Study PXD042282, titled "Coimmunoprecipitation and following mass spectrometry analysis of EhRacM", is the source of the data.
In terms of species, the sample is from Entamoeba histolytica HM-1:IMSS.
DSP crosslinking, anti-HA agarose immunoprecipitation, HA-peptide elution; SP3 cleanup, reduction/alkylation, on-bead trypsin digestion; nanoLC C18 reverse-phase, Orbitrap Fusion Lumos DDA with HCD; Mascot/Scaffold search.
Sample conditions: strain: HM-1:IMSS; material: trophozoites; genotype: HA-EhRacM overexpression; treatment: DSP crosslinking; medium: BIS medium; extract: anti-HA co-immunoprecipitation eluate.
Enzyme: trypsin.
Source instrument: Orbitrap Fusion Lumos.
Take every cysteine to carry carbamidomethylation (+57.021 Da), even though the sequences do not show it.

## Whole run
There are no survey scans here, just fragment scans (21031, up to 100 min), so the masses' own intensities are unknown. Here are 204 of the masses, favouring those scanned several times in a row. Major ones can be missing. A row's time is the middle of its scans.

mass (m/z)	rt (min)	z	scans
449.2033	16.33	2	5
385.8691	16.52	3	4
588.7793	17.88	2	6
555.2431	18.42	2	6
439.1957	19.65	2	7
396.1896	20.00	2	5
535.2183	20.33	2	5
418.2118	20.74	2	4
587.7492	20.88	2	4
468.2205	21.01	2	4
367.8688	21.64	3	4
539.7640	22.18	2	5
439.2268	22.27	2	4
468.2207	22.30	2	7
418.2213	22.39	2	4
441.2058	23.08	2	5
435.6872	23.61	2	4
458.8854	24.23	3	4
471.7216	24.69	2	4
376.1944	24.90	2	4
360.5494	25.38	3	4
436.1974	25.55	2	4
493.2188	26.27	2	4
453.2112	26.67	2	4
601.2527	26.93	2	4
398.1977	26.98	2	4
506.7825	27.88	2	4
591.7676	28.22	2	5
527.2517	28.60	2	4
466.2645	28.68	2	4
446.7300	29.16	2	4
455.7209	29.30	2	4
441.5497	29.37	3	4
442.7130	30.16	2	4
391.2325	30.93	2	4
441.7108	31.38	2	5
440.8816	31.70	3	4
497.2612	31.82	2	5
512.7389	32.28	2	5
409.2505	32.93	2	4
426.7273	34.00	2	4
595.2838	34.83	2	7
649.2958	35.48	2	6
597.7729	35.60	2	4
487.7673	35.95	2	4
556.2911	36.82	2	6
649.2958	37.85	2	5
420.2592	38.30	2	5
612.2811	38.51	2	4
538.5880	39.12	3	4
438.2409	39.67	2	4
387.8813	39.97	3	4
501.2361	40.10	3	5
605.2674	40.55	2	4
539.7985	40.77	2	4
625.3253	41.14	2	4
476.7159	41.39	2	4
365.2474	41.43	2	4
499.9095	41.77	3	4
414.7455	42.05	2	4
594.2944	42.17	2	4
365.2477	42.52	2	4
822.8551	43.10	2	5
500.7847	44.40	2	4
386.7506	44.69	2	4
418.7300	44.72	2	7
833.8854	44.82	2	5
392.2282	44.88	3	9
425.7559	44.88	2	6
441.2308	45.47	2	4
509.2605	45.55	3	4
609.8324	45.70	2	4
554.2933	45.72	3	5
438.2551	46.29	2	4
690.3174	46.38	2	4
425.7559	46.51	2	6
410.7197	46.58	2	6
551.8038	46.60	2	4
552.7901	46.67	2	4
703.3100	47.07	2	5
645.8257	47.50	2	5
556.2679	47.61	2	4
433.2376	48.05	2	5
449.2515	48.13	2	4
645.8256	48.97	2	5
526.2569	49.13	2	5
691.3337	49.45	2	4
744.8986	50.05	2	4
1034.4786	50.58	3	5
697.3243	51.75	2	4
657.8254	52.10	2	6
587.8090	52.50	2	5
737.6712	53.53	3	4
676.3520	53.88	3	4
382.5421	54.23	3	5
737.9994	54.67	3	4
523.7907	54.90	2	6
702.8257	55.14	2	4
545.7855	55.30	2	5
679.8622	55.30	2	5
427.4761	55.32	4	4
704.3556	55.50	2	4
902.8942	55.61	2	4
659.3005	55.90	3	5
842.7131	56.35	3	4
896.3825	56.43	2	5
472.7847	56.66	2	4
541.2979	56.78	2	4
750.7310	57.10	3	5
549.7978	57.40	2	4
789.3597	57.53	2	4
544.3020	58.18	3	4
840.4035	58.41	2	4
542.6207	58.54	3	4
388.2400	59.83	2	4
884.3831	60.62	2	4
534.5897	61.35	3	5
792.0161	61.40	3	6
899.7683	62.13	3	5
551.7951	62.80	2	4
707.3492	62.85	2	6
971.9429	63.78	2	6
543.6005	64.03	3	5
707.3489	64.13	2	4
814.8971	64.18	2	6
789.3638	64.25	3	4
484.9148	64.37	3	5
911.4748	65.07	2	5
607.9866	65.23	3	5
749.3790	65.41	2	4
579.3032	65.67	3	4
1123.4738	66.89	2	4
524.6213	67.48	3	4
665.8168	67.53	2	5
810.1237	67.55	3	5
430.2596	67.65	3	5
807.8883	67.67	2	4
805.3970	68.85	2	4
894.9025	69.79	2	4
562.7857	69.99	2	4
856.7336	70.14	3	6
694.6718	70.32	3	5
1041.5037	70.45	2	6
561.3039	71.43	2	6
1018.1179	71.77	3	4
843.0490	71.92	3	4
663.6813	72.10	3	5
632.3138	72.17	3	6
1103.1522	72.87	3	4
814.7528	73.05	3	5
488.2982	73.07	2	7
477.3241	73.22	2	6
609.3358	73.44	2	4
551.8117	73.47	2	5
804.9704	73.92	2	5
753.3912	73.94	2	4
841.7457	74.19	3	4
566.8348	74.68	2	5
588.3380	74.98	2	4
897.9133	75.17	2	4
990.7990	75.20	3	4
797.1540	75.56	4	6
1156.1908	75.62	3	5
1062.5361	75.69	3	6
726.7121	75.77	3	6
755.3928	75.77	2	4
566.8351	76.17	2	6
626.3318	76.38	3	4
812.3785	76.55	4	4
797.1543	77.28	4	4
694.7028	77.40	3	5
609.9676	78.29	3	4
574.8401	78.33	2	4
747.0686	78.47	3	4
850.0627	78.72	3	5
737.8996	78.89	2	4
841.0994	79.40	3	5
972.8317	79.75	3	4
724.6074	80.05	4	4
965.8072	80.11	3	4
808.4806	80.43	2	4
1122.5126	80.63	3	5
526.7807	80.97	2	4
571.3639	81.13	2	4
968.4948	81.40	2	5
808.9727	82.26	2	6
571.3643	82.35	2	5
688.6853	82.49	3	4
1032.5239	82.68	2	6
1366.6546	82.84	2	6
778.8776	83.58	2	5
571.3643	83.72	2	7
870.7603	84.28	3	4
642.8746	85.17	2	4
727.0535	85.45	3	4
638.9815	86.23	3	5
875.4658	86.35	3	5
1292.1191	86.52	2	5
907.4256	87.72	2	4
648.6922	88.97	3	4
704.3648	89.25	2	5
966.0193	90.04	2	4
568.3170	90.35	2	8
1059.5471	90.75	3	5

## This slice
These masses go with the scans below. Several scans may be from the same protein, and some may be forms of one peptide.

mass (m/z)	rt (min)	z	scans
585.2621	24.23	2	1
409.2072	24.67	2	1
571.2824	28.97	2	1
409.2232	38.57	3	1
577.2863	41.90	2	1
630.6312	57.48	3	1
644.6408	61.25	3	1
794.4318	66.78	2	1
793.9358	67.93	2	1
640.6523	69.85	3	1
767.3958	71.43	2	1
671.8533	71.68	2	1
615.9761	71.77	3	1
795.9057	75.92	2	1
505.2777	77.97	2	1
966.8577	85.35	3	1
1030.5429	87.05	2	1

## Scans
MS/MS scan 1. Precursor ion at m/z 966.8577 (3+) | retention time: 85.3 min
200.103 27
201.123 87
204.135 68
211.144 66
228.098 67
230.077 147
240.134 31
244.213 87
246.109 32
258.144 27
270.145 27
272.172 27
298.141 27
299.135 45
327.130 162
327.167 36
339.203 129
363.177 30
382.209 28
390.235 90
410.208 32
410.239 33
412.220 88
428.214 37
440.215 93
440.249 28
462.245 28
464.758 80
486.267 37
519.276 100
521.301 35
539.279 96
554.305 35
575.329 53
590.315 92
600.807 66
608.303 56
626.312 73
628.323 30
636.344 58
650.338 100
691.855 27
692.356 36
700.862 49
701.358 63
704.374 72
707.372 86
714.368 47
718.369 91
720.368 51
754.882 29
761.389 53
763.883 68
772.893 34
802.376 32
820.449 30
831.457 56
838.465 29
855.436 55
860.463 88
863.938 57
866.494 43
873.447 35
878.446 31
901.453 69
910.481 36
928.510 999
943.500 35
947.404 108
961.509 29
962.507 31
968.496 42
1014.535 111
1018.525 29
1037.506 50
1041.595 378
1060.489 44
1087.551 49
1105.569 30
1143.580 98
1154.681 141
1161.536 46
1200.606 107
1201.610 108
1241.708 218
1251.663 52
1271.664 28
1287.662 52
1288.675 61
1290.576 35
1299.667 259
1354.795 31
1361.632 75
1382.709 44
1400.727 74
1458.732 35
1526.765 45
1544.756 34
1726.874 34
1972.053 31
Peaks accounted for: [(200.103, "QA internal"), (201.123, "VT internal"), (204.135, "y2"), (211.144, "PL internal"), (228.098, "TGS-H2O internal"), (230.077, "b2"), (240.134, "GVT-H2O internal"), (246.109, "TGS internal"), (258.144, "GVT internal"), (299.135, "a3"), (327.130, "b3"), (339.203, "LPQ internal"), (363.177, "PQH internal"), (390.235, "y4"), (410.239, "PIQA internal"), (412.220, "a4"), (440.215, "b4"), (462.245, "PQHV internal"), (464.758, "y9++"), (519.276, "y5"), (521.301, "y10++"), (539.279, "PIQAE internal"), (575.329, "PQHVI internal"), (590.315, "y6"), (600.807, "b11++"), (626.312, "PIQAES internal"), (650.338, "b12++"), (691.855, "b13-H2O++"), (692.356, "b13-H2O++ isotope"), (700.862, "b13++"), (701.358, "b13++ isotope"), (704.374, "PQHVIE internal"), (718.369, "y7"), (720.368, "b14-H2O++"), (763.883, "b15-H2O++"), (772.893, "b15++"), (831.457, "y8"), (863.938, "b17-H2O++"), (901.453, "b8"), (928.510, "y9"), (1014.535, "b9"), (1041.595, "y10"), (1143.580, "b10"), (1154.681, "y11"), (1200.606, "b11"), (1201.610, "b11 isotope"), (1241.708, "y12"), (1299.667, "b12"), (1354.795, "y13"), (1382.709, "b13-H2O"), (1400.727, "b13"), (1526.765, "b15-H2O"), (1726.874, "b17-H2O")]
Candidates, best first:
* DNPLPQHVIEGVTGSLSIIPIQAESVGK: firm, 99%

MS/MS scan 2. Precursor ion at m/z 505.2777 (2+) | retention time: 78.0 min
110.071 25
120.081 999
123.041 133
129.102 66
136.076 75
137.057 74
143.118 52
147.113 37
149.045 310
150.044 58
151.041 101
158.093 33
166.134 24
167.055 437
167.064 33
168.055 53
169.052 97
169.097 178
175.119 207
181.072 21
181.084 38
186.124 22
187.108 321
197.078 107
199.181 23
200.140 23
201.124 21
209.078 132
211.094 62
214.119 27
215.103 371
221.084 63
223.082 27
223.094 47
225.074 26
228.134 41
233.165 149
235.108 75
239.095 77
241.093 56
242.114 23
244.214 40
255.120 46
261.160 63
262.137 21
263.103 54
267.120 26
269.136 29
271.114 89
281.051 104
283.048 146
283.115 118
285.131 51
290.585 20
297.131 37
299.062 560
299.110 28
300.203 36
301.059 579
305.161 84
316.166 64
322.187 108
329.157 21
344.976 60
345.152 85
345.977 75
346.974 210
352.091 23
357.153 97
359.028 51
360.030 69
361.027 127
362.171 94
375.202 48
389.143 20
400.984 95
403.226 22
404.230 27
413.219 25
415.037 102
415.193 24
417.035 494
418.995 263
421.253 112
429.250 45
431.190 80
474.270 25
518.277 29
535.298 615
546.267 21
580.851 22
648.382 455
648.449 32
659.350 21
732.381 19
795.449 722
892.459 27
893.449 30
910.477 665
Peaks accounted for: [(120.081, "imm. F"), (158.093, "y1-NH3"), (175.119, "y1"), (186.124, "NV-CO internal"), (187.108, "a2"), (200.140, "LN-CO internal"), (214.119, "NV internal"), (215.103, "b2"), (228.134, "LN internal"), (233.165, "FL-CO internal"), (235.108, "DF-CO internal"), (261.160, "FL internal"), (263.103, "DF internal"), (305.161, "y2-NH3"), (322.187, "y2"), (362.171, "b3"), (375.202, "FLN internal"), (404.230, "y3-NH3"), (421.253, "y3"), (474.270, "FLNV internal"), (518.277, "y4-NH3"), (535.298, "y4"), (648.382, "y5"), (795.449, "y6"), (892.459, "y7-H2O"), (893.449, "y7-NH3"), (910.477, "y7")]
Candidates, best first:
* VDFLNVFR: firm, 99%

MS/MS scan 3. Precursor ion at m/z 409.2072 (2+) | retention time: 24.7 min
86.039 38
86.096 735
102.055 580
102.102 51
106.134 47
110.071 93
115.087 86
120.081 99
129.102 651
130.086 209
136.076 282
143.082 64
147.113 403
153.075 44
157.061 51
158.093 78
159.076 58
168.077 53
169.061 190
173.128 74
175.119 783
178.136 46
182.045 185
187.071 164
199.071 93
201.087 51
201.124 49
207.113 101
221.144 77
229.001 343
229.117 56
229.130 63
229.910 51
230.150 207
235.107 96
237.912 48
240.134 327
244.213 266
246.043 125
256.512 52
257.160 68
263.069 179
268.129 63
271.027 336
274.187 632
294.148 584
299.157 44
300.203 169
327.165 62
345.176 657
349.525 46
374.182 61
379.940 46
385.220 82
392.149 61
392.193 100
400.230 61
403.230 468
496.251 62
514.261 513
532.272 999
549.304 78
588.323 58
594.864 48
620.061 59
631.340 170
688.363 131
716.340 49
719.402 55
Peaks accounted for: [(102.055, "a1"), (158.093, "y1-NH3"), (159.076, "a2"), (169.061, "b2-H2O"), (175.119, "y1"), (187.071, "b2"), (257.160, "y2-NH3"), (268.129, "b3-H2O"), (274.187, "y2"), (385.220, "y3-H2O"), (403.230, "y3"), (514.261, "y4-H2O"), (532.272, "y4"), (631.340, "y5"), (688.363, "y6")]
Candidates, best first:
* EGVEEVR: firm, 99%

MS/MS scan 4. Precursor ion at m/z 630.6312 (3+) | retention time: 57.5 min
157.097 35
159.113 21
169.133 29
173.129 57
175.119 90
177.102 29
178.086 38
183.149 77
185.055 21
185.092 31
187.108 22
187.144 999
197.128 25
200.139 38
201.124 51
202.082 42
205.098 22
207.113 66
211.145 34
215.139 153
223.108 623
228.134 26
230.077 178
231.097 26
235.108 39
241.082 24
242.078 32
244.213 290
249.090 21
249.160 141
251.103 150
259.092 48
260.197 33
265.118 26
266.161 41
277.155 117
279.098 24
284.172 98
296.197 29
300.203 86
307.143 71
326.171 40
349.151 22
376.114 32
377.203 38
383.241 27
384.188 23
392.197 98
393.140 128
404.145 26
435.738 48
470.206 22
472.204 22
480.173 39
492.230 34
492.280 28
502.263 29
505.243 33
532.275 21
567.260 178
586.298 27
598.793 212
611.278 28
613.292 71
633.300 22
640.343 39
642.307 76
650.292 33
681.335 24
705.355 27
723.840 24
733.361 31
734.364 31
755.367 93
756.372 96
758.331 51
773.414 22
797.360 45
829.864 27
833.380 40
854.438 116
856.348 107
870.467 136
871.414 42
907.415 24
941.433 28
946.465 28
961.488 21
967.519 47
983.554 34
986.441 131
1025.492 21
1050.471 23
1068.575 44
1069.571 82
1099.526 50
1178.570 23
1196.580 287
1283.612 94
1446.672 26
Peaks accounted for: [(187.144, "a2"), (197.128, "b2-H2O"), (215.139, "b2"), (326.171, "PID internal"), (377.203, "y3"), (393.140, "NDY internal"), (480.173, "NDYS internal"), (492.230, "y4"), (598.793, "y10++"), (611.278, "y5-H2O"), (633.300, "y11-H2O++"), (642.307, "y11++"), (705.355, "PIDLEH internal"), (723.840, "y12++"), (758.331, "y6"), (829.864, "y14-NH3++"), (871.414, "y7"), (986.441, "y8"), (1099.526, "y9"), (1178.570, "y10-H2O"), (1196.580, "y10"), (1283.612, "y11"), (1446.672, "y12")]
Candidates, best first:
* TINDYSPIDLEHDTEK: firm, 99%
Further peaks fit a co-eluting peptide: SYEEYM[Oxidation]TLVDEQVHK (3+), giving b2 251.103, y2 284.172, y3 383.241, y5 640.343, y6 755.367, y7 854.438, y8 967.519, y9 1068.575

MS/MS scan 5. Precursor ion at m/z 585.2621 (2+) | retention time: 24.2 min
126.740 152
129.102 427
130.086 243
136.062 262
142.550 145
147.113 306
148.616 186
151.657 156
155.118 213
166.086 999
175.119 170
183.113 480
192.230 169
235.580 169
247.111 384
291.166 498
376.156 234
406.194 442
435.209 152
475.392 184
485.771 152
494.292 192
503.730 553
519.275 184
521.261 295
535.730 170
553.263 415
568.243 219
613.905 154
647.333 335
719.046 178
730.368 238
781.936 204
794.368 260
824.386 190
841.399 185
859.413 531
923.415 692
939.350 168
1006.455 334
Peaks accounted for: [(129.102, "y1-H2O"), (130.086, "y1-NH3"), (147.113, "y1"), (183.113, "b2-CH4SO"), (247.111, "b2"), (291.166, "y3"), (376.156, "b3"), (406.194, "y4"), (503.730, "y9-CH4SO++"), (519.275, "y5"), (535.730, "y9++"), (553.263, "parent-CH4SO++"), (647.333, "y6"), (730.368, "y7-CH4SO"), (794.368, "y7"), (859.413, "y8-CH4SO"), (923.415, "y8"), (1006.455, "y9-CH4SO")]
Candidates, best first:
* VM[Oxidation]EM[Oxidation]QLDGSK: firm, 99%

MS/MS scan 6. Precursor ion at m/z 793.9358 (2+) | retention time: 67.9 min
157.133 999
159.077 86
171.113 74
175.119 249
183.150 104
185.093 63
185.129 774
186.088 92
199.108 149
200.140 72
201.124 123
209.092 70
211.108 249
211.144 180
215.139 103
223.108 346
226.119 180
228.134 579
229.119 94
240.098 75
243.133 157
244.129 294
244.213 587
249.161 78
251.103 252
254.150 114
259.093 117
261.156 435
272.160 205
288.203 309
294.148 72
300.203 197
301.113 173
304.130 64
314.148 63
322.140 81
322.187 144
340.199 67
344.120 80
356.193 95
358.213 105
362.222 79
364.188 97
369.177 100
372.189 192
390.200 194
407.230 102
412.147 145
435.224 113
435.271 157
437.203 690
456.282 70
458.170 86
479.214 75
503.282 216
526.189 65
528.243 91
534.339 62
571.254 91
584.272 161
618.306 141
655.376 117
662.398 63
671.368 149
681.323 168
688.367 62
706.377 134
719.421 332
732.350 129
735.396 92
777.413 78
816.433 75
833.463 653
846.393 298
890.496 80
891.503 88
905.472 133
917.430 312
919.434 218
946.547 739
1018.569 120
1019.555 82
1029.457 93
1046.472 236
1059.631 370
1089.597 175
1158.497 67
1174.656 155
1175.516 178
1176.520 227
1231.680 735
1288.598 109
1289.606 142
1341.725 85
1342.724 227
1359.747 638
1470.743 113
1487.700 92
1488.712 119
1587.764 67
Peaks accounted for: [(175.119, "y1"), (200.140, "a2"), (211.108, "b2-NH3"), (228.134, "b2"), (301.113, "QGD internal"), (314.148, "QQG internal"), (322.187, "y2"), (356.193, "b3"), (435.271, "y3"), (528.243, "b5"), (534.339, "y4"), (662.398, "y5"), (671.368, "y12-H2O++"), (719.421, "y6"), (735.396, "y13-H2O++"), (816.433, "y7-NH3"), (833.463, "y7"), (946.547, "y8"), (1059.631, "y9"), (1174.656, "y10"), (1231.680, "y11"), (1341.725, "y12-H2O"), (1359.747, "y12")]
Candidates, best first:
* VQQGDILNGQVIFR: firm, 99%

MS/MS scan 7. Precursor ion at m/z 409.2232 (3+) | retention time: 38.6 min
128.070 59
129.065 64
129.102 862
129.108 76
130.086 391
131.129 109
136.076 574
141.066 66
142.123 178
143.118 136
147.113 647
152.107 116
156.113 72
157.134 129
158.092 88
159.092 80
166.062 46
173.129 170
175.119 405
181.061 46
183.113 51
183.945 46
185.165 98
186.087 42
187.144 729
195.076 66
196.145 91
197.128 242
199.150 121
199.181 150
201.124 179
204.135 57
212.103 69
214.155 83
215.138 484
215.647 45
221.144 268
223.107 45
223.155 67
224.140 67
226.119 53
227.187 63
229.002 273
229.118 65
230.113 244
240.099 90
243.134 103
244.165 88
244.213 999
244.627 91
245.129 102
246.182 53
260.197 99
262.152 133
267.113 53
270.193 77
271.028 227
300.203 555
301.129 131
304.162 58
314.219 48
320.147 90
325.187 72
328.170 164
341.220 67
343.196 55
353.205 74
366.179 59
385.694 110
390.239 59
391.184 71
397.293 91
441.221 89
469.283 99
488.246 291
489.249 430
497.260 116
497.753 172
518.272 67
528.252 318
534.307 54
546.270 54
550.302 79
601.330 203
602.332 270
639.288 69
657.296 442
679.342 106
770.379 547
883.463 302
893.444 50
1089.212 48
Peaks accounted for: [(158.092, "y1-NH3"), (175.119, "y1"), (187.144, "a2"), (197.128, "b2-H2O"), (215.138, "b2"), (304.162, "y2"), (320.147, "y5-H2O++"), (325.187, "b3-H2O"), (343.196, "b3"), (385.694, "y6++"), (441.221, "y3"), (497.260, "y8-H2O++"), (497.753, "y8-NH3++"), (528.252, "y4"), (639.288, "y5-H2O"), (657.296, "y5"), (770.379, "y6"), (883.463, "y7")]
Candidates, best first:
* LTQLLESHER: firm, 99%

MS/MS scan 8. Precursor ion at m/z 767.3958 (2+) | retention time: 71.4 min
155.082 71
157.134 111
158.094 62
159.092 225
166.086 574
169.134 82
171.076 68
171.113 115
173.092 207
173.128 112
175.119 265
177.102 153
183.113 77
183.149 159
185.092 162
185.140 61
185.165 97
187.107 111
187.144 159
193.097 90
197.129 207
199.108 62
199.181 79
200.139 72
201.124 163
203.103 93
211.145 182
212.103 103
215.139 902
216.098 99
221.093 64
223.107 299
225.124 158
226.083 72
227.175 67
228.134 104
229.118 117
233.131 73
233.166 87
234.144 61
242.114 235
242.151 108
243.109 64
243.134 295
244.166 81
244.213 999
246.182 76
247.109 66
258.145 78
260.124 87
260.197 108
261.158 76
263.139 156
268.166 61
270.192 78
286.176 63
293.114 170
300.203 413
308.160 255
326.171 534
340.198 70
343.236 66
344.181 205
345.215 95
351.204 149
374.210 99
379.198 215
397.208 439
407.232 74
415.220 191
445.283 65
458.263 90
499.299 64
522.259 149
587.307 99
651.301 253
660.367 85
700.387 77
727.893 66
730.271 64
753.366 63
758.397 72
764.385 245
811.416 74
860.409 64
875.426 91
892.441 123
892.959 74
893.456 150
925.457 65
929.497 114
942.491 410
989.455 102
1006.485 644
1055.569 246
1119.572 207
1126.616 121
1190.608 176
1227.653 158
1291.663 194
Peaks accounted for: [(215.139, "a2"), (225.124, "b2-H2O"), (243.134, "b2"), (260.197, "y2"), (268.166, "ITA-H2O internal"), (286.176, "ITA internal"), (326.171, "b3-H2O"), (343.236, "y3-CH4SO"), (344.181, "b3"), (397.208, "b4-H2O"), (407.232, "y3"), (415.220, "b4"), (458.263, "y4-CH4SO"), (522.259, "y4"), (587.307, "y5-CH4SO"), (651.301, "y5"), (700.387, "y6-CH4SO"), (758.397, "parent-H2O++"), (764.385, "y6"), (892.441, "y7"), (942.491, "y8-CH4SO"), (989.455, "y8-NH3"), (1006.485, "y8"), (1055.569, "y9-CH4SO"), (1119.572, "y9"), (1126.616, "y10-CH4SO"), (1190.608, "y10"), (1227.653, "y11-CH4SO"), (1291.663, "y11")]
Candidates, best first:
* EITAINQLEDM[Oxidation]LK: firm, 99%

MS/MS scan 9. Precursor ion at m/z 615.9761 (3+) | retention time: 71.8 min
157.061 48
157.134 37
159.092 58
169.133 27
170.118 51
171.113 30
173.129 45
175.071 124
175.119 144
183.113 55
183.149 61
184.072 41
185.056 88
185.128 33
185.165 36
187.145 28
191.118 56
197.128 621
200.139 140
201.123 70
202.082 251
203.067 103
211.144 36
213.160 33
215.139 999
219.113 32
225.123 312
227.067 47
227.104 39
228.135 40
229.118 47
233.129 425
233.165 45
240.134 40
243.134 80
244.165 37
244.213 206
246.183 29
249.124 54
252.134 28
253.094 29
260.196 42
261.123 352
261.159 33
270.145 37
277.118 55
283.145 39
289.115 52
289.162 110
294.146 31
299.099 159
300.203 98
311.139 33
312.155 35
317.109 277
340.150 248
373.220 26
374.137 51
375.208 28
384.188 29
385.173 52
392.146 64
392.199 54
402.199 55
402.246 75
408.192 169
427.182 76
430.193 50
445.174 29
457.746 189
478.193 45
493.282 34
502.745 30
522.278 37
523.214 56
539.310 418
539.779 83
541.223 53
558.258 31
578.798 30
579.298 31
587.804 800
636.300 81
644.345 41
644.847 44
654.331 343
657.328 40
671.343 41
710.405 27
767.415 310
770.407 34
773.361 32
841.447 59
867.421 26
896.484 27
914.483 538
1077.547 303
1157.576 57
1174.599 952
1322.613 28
Peaks accounted for: [(175.071, "DS-CO internal"), (175.119, "y1"), (183.149, "IP-CO internal"), (184.072, "SN-H2O internal"), (185.056, "DS-H2O internal"), (200.139, "NI-CO internal"), (201.123, "ID-CO internal"), (202.082, "SN internal"), (203.067, "DS internal"), (211.144, "IP internal"), (215.139, "a2"), (225.123, "b2-H2O"), (228.135, "NI internal"), (229.118, "ID internal"), (233.129, "PY-CO internal"), (233.165, "FI-CO internal"), (243.134, "b2"), (253.094, "DH internal"), (261.123, "PY internal"), (261.159, "FI internal"), (283.145, "YF-CO internal"), (289.162, "y2"), (299.099, "DSN-H2O internal"), (311.139, "YF internal"), (317.109, "DSN internal"), (340.150, "b3-H2O"), (375.208, "y6-H2O++"), (402.246, "y3"), (408.192, "PYF internal"), (427.182, "b4-H2O"), (430.193, "IDSN internal"), (457.746, "y7++"), (522.278, "y4-NH3"), (539.310, "y4"), (541.223, "b5-H2O"), (578.798, "y9-H2O++"), (579.298, "y9-H2O++ isotope"), (587.804, "y9++"), (636.300, "PYFID internal"), (644.345, "y10++"), (644.847, "y10++ isotope"), (654.331, "y5"), (767.415, "y6"), (773.361, "PYFIDH internal"), (914.483, "y7"), (1077.547, "y8"), (1157.576, "y9-NH3"), (1174.599, "y9")]
Candidates, best first:
* EIDSNIPYFIDHINR: firm, 99%

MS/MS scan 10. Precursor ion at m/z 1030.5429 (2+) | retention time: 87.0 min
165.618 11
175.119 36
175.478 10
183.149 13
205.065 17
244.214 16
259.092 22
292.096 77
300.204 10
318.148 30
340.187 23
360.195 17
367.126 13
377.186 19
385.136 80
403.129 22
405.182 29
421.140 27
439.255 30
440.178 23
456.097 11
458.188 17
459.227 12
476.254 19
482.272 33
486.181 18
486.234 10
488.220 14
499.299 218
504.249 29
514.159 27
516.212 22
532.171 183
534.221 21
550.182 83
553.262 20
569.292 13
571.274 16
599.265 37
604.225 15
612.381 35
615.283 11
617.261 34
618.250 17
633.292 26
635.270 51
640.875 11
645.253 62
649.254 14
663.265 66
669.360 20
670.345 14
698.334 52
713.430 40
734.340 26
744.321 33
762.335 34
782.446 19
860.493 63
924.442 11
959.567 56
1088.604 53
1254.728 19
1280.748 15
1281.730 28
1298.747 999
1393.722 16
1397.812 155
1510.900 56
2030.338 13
Peaks accounted for: [(175.119, "y1"), (205.065, "GM[Oxidation] internal"), (259.092, "b2"), (292.096, "SGM[Oxidation] internal"), (318.148, "GM[Oxidation]I internal"), (340.187, "PIE internal"), (360.195, "M[Oxidation]IV internal"), (385.136, "b4-H2O"), (405.182, "SGM[Oxidation]I internal"), (421.140, "ESGM[Oxidation] internal"), (439.255, "VPIE internal"), (482.272, "y4-NH3"), (486.181, "b5-CH4SO"), (499.299, "y4"), (532.171, "b5-H2O"), (550.182, "b5"), (599.265, "b6-CH4SO"), (612.381, "y5"), (635.270, "a6"), (640.875, "y11-H2O++"), (645.253, "b6-H2O"), (663.265, "b6"), (698.334, "b7-CH4SO"), (713.430, "y6"), (734.340, "a7"), (744.321, "b7-H2O"), (762.335, "b7"), (860.493, "y7"), (959.567, "y8"), (1088.604, "y9"), (1281.730, "y11-NH3"), (1298.747, "y11"), (1397.812, "y12"), (1510.900, "y13")]
Candidates, best first:
* EESGM[Oxidation]IVPIEVFTLPLNR: firm, 99%

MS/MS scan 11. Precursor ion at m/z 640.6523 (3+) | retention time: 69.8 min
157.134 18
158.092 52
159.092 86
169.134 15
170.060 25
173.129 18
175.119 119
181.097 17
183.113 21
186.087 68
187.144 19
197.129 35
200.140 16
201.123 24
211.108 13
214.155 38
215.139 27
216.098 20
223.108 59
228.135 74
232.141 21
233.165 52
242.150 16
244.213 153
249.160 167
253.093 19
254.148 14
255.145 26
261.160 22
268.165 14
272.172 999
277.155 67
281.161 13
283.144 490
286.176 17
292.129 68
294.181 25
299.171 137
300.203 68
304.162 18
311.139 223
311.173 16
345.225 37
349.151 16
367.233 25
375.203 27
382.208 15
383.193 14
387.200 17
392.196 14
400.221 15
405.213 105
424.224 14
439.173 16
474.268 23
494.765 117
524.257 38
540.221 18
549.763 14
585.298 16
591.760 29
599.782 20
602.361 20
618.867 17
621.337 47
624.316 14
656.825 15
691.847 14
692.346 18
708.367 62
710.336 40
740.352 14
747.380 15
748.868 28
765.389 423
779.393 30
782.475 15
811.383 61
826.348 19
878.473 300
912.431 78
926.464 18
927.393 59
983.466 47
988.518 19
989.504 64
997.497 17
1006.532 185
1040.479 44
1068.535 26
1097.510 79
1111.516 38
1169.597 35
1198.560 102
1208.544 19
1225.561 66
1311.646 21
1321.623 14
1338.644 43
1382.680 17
Peaks accounted for: [(158.092, "y1-NH3"), (159.092, "imm. W"), (175.119, "y1"), (186.087, "NA internal"), (187.144, "LT-CO internal"), (197.129, "LT-H2O internal"), (200.140, "IN-CO internal"), (215.139, "LT internal"), (216.098, "TN internal"), (228.135, "IN internal"), (233.165, "FI-CO internal"), (253.093, "HD internal"), (255.145, "y2-NH3"), (261.160, "FI internal"), (268.165, "ALT-H2O internal"), (272.172, "y2"), (283.144, "a2"), (286.176, "ALT internal"), (299.171, "INA internal"), (311.139, "b2"), (375.203, "FIN internal"), (387.200, "y3"), (400.221, "NALT internal"), (424.224, "b3"), (439.173, "WHD internal"), (524.257, "y4"), (540.221, "TWHD internal"), (599.782, "y10++"), (691.847, "y12++"), (692.346, "y12++ isotope"), (710.336, "y5"), (740.352, "y13-NH3++"), (748.868, "y13++"), (811.383, "y6"), (912.431, "y7"), (983.466, "y8"), (1097.510, "y9"), (1198.560, "y10"), (1311.646, "y11"), (1382.680, "y12")]
Candidates, best first:
* YFINALTNATTWHDPR: firm, 99%

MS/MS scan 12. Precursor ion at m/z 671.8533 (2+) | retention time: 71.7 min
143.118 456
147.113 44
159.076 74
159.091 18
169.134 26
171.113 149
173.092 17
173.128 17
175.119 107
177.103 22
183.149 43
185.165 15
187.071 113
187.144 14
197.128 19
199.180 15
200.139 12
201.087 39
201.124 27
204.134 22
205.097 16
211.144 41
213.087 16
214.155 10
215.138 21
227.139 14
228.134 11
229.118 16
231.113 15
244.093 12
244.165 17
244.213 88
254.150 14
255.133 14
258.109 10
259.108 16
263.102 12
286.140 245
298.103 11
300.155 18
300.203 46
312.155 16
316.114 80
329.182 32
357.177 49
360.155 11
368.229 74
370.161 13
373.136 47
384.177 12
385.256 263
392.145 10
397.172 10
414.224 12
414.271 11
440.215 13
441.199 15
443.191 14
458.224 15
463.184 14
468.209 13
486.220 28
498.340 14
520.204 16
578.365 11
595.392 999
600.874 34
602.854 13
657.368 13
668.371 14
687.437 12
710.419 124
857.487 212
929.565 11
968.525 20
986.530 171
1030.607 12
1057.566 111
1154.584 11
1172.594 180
Peaks accounted for: [(143.118, "a2"), (159.076, "DA-CO internal"), (171.113, "b2"), (173.092, "AE-CO internal"), (175.119, "y1"), (183.149, "PI-CO internal"), (187.071, "DA internal"), (201.087, "AE internal"), (201.124, "ID-CO internal"), (211.144, "PI internal"), (213.087, "DP internal"), (229.118, "ID internal"), (263.102, "FD internal"), (286.140, "b3"), (298.103, "DAE-H2O internal"), (300.155, "IDA internal"), (316.114, "DAE internal"), (329.182, "a4"), (357.177, "b4"), (360.155, "FDP internal"), (368.229, "y3-NH3"), (385.256, "y3"), (392.145, "EFD internal"), (458.224, "a5"), (463.184, "DAEF internal"), (468.209, "b5-H2O"), (486.220, "b5"), (498.340, "y4"), (578.365, "y5-NH3"), (595.392, "y5"), (710.419, "y6"), (857.487, "y7"), (968.525, "y8-H2O"), (986.530, "y8"), (1057.566, "y9"), (1154.584, "y10-H2O"), (1172.594, "y10")]
Candidates, best first:
* GIDAEFDPIPIR: firm, 99%

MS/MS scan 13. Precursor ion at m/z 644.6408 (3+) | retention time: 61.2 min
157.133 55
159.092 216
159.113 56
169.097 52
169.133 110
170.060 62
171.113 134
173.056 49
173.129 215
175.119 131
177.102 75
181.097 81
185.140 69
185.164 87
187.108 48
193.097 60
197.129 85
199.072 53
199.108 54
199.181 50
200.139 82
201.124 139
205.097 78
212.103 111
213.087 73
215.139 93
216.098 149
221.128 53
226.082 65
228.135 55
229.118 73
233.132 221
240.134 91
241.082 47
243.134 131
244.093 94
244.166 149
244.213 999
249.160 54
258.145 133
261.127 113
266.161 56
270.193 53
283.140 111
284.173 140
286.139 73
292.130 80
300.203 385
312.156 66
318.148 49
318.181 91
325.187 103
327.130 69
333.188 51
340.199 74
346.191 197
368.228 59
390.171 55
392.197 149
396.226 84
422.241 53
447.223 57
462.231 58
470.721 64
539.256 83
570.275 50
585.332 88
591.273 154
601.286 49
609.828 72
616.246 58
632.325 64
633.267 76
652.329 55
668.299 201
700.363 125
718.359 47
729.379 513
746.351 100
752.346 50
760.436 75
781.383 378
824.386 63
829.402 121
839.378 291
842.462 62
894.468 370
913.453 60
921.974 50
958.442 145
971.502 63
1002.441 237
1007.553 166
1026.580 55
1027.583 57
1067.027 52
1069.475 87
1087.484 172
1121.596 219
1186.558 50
Peaks accounted for: [(159.092, "imm. W"), (266.161, "y2-H2O"), (284.173, "y2"), (470.721, "y8-H2O++"), (585.332, "y5"), (633.267, "b5"), (700.363, "y6"), (718.359, "a6"), (746.351, "b6"), (829.402, "y7"), (958.442, "y8"), (1069.475, "y9-H2O"), (1087.484, "y9"), (1186.558, "y10")]
Candidates, best first:
* WEM[Oxidation]IGLVEEEDSTIHK: good, 90%
Further peaks fit a co-eluting peptide: APNLLLESYNR (2+), giving b2 169.097, y1 175.119, b3 283.140, y4 539.256, y5 668.299, y6 781.383, y7 894.468, y8 1007.553, y9 1121.596

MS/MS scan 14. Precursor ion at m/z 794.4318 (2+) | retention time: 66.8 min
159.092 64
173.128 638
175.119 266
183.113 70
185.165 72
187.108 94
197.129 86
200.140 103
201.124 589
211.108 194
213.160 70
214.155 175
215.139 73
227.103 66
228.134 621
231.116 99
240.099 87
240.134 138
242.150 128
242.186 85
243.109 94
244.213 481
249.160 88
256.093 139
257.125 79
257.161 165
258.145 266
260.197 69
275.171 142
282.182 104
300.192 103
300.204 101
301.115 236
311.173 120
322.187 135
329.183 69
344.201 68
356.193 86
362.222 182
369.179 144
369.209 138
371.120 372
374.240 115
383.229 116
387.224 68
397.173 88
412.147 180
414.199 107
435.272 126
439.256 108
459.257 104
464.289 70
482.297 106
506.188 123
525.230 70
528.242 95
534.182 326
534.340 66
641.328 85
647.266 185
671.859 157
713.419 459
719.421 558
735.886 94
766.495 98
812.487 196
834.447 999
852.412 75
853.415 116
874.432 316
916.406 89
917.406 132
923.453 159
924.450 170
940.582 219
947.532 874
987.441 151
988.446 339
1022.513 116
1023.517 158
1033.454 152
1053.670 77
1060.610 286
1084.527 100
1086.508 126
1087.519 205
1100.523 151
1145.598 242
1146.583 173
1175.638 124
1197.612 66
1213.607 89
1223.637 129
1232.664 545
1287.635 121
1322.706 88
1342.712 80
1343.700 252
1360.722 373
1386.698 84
Relative to scan 6, the neutral mass is about 0.99 Da heavier. The peaks in common include that scan's b2, b3, b5, y1, y2, y3, y4 and y6. Shifted by that mass: that scan's y7 to 834.447, y8 to 947.532, y9 to 1060.610, y10 to 1175.638, y11 to 1232.664.
Peaks accounted for: [(175.119, "y1"), (200.140, "a2"), (211.108, "b2-NH3"), (228.134, "b2"), (301.115, "QGD internal"), (322.187, "y2"), (356.193, "b3"), (414.199, "QGDI internal"), (435.272, "y3"), (528.242, "b5"), (534.340, "y4"), (641.328, "b6"), (671.859, "y12-H2O++"), (719.421, "y6"), (735.886, "y13-H2O++"), (834.447, "y7"), (852.412, "b8-NH3"), (947.532, "y8"), (1060.610, "y9"), (1175.638, "y10"), (1232.664, "y11"), (1342.712, "y12-H2O"), (1343.700, "y12-NH3"), (1360.722, "y12")]
Candidates, best first:
* VQQGDILN[Deamidated]GQVIFR: firm, 99%

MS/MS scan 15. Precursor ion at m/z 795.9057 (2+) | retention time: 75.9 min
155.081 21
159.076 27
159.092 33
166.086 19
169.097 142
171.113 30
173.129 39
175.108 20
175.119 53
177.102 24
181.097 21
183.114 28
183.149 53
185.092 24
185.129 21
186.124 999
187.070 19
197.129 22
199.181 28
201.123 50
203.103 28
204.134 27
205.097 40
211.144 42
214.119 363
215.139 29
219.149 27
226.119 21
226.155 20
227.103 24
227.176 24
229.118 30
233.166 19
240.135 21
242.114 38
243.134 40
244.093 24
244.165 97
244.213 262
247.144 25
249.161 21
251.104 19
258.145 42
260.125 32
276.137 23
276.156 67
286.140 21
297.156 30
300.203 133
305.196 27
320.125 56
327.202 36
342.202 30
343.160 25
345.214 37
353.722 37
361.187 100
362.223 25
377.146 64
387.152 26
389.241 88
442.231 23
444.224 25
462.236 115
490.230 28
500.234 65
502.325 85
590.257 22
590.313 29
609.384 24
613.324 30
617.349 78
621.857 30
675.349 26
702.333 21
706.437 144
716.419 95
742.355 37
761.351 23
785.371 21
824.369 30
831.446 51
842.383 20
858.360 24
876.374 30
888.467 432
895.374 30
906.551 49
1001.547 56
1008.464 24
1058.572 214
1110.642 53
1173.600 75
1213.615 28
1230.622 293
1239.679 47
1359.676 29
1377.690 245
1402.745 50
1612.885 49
Peaks accounted for: [(171.113, "GI internal"), (177.102, "FG-CO internal"), (186.124, "a2"), (199.181, "LL-CO internal"), (201.123, "DL-CO internal"), (205.097, "FG internal"), (214.119, "b2"), (215.139, "LE-CO internal"), (219.149, "VF-CO internal"), (227.176, "LL internal"), (229.118, "DL internal"), (243.134, "LE internal"), (247.144, "VF internal"), (258.145, "y2-H2O"), (276.156, "y2"), (286.140, "DGI internal"), (320.125, "FGD internal"), (342.202, "DLL internal"), (343.160, "GDGI internal"), (361.187, "b3"), (377.146, "FGDG internal"), (387.152, "GDVD internal"), (389.241, "y3"), (502.325, "y4"), (590.257, "b6"), (617.349, "y5"), (716.419, "y6"), (742.355, "b8-H2O"), (831.446, "y7"), (858.360, "b9-NH3"), (888.467, "y8"), (1001.547, "y9"), (1058.572, "y10"), (1173.600, "y11"), (1230.622, "y12"), (1359.676, "y13-H2O"), (1377.690, "y13")]
Candidates, best first:
* NVFGDGIGDVDLLEK: firm, 99%

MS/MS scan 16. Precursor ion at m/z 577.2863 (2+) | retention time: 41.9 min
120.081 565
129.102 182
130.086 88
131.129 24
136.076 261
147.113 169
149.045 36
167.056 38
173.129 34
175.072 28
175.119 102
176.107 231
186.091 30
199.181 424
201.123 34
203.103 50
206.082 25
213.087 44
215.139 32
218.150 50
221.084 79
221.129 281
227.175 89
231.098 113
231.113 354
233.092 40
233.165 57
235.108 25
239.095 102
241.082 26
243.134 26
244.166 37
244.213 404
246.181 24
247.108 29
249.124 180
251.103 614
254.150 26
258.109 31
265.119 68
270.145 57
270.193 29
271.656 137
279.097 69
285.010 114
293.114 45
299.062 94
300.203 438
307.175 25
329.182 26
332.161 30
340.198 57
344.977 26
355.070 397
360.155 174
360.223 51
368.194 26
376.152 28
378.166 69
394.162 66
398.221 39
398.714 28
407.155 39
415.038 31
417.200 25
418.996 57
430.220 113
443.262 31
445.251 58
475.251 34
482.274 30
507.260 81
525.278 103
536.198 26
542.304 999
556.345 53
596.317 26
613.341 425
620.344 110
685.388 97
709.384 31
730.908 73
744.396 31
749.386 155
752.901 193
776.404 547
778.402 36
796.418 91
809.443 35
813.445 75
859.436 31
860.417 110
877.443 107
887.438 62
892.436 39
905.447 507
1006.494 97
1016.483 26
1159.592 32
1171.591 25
Peaks accounted for: [(120.081, "imm. F"), (136.076, "imm. Y"), (175.119, "y1"), (203.103, "TE-CO internal"), (213.087, "TE-H2O internal"), (221.129, "a2"), (231.098, "TE internal"), (231.113, "b2-H2O"), (235.108, "YA internal"), (249.124, "b2"), (254.150, "PGV internal"), (265.119, "EY-CO internal"), (271.656, "y5++"), (293.114, "EY internal"), (307.175, "y6++"), (332.161, "YAP internal"), (360.155, "b3-H2O"), (368.194, "PGVN internal"), (376.152, "TEY-H2O internal"), (378.166, "b3"), (394.162, "TEY internal"), (445.251, "y4"), (525.278, "y5-NH3"), (542.304, "y5"), (596.317, "y6-NH3"), (613.341, "y6"), (776.404, "y7"), (887.438, "y8-H2O"), (905.447, "y8"), (1006.494, "y9")]
Candidates, best first:
* FTEYAPGVNR: firm, 99%

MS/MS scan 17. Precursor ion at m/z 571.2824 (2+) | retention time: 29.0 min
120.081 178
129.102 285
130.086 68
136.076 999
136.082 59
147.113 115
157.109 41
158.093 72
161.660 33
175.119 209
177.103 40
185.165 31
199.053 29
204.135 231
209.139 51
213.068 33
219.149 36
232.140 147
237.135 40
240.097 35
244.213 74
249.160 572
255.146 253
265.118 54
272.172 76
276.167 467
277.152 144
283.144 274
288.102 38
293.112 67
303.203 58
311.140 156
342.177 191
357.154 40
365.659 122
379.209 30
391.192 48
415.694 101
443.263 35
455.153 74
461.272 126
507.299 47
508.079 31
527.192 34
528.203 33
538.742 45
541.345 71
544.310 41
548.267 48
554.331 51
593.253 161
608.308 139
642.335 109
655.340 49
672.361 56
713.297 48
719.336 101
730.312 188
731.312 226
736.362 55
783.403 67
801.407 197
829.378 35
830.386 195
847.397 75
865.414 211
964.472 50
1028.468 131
Peaks accounted for: [(129.102, "y1-H2O"), (130.086, "y1-NH3"), (136.076, "imm. Y"), (147.113, "y1"), (204.135, "y2"), (249.160, "a2"), (277.152, "b2"), (303.203, "y3"), (443.263, "y5-H2O"), (461.272, "y5"), (544.310, "y6-CH4SO"), (608.308, "y6"), (719.336, "y7-NH3"), (736.362, "y7"), (801.407, "y8-CH4SO"), (847.397, "y8-H2O"), (865.414, "y8"), (964.472, "y9-CH4SO"), (1028.468, "y9")]
Candidates, best first:
* LYEQM[Oxidation]GTVGK: firm, 99%
Further peaks fit a co-eluting peptide: YFVHSDDTR (2+), giving y1 175.119, y2 276.167, b2 311.140, y3 391.192, y5 593.253, y6 730.312, y7 829.378

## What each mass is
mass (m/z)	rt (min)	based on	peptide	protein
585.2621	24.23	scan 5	VM[Oxidation]EM[Oxidation]QLDGSK	EF-hand domain-containing protein (B1N3J3)
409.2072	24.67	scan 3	EGVEEVR	WW domain-containing protein (C4M196)
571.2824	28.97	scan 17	LYEQM[Oxidation]GTVGK	EF-hand domain-containing protein (B1N3J3)
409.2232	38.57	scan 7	LTQLLESHER	EF-hand domain-containing protein (B1N3J3)
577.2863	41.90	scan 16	FTEYAPGVNR	WW domain-containing protein (C4M196)
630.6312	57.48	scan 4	TINDYSPIDLEHDTEK	WW domain-containing protein (C4M196)
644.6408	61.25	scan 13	WEM[Oxidation]IGLVEEEDSTIHK	WW domain-containing protein (C4M196)
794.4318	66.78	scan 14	VQQGDILN[Deamidated]GQVIFR	WW domain-containing protein (C4M196)
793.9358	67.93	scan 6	VQQGDILNGQVIFR	WW domain-containing protein (C4M196)
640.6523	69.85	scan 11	YFINALTNATTWHDPR	WW domain-containing protein (C4M196)
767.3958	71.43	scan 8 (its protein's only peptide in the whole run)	EITAINQLEDM[Oxidation]LK	Saposin B-type domain-containing protein (C4LVP7) (rests on one peptide)
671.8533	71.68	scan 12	GIDAEFDPIPIR	WW domain-containing protein (C4M196)
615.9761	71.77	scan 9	EIDSNIPYFIDHINR	WW domain-containing protein (C4M196)
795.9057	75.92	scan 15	NVFGDGIGDVDLLEK	EF-hand domain-containing protein (B1N3J3)
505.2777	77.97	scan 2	VDFLNVFR	EF-hand domain-containing protein (B1N3J3)
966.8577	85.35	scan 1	DNPLPQHVIEGVTGSLSIIPIQAESVGK	WW domain-containing protein (C4M196)
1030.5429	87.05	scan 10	EESGM[Oxidation]IVPIEVFTLPLNR	WW domain-containing protein (C4M196)

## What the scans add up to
- Scans 1, 3, 4, 6, 9, 10, 11, 12, 13, 14 and 16: 10 peptides of WW domain-containing protein (EHI_188220, C4M196). These scans cover residues 93-102, 126-141, 155-170, 182-195, 279-296, 333-354, 391-434 and 456-467 of its 782 residues.
- Scans 2, 5, 7, 15 and 17: 5 peptides of EF-hand domain-containing protein (EHI_106260, B1N3J3). These scans cover residues 597-606, 913-920, 1607-1621, 2119-2128 and 2279-2288 of its 2532 residues.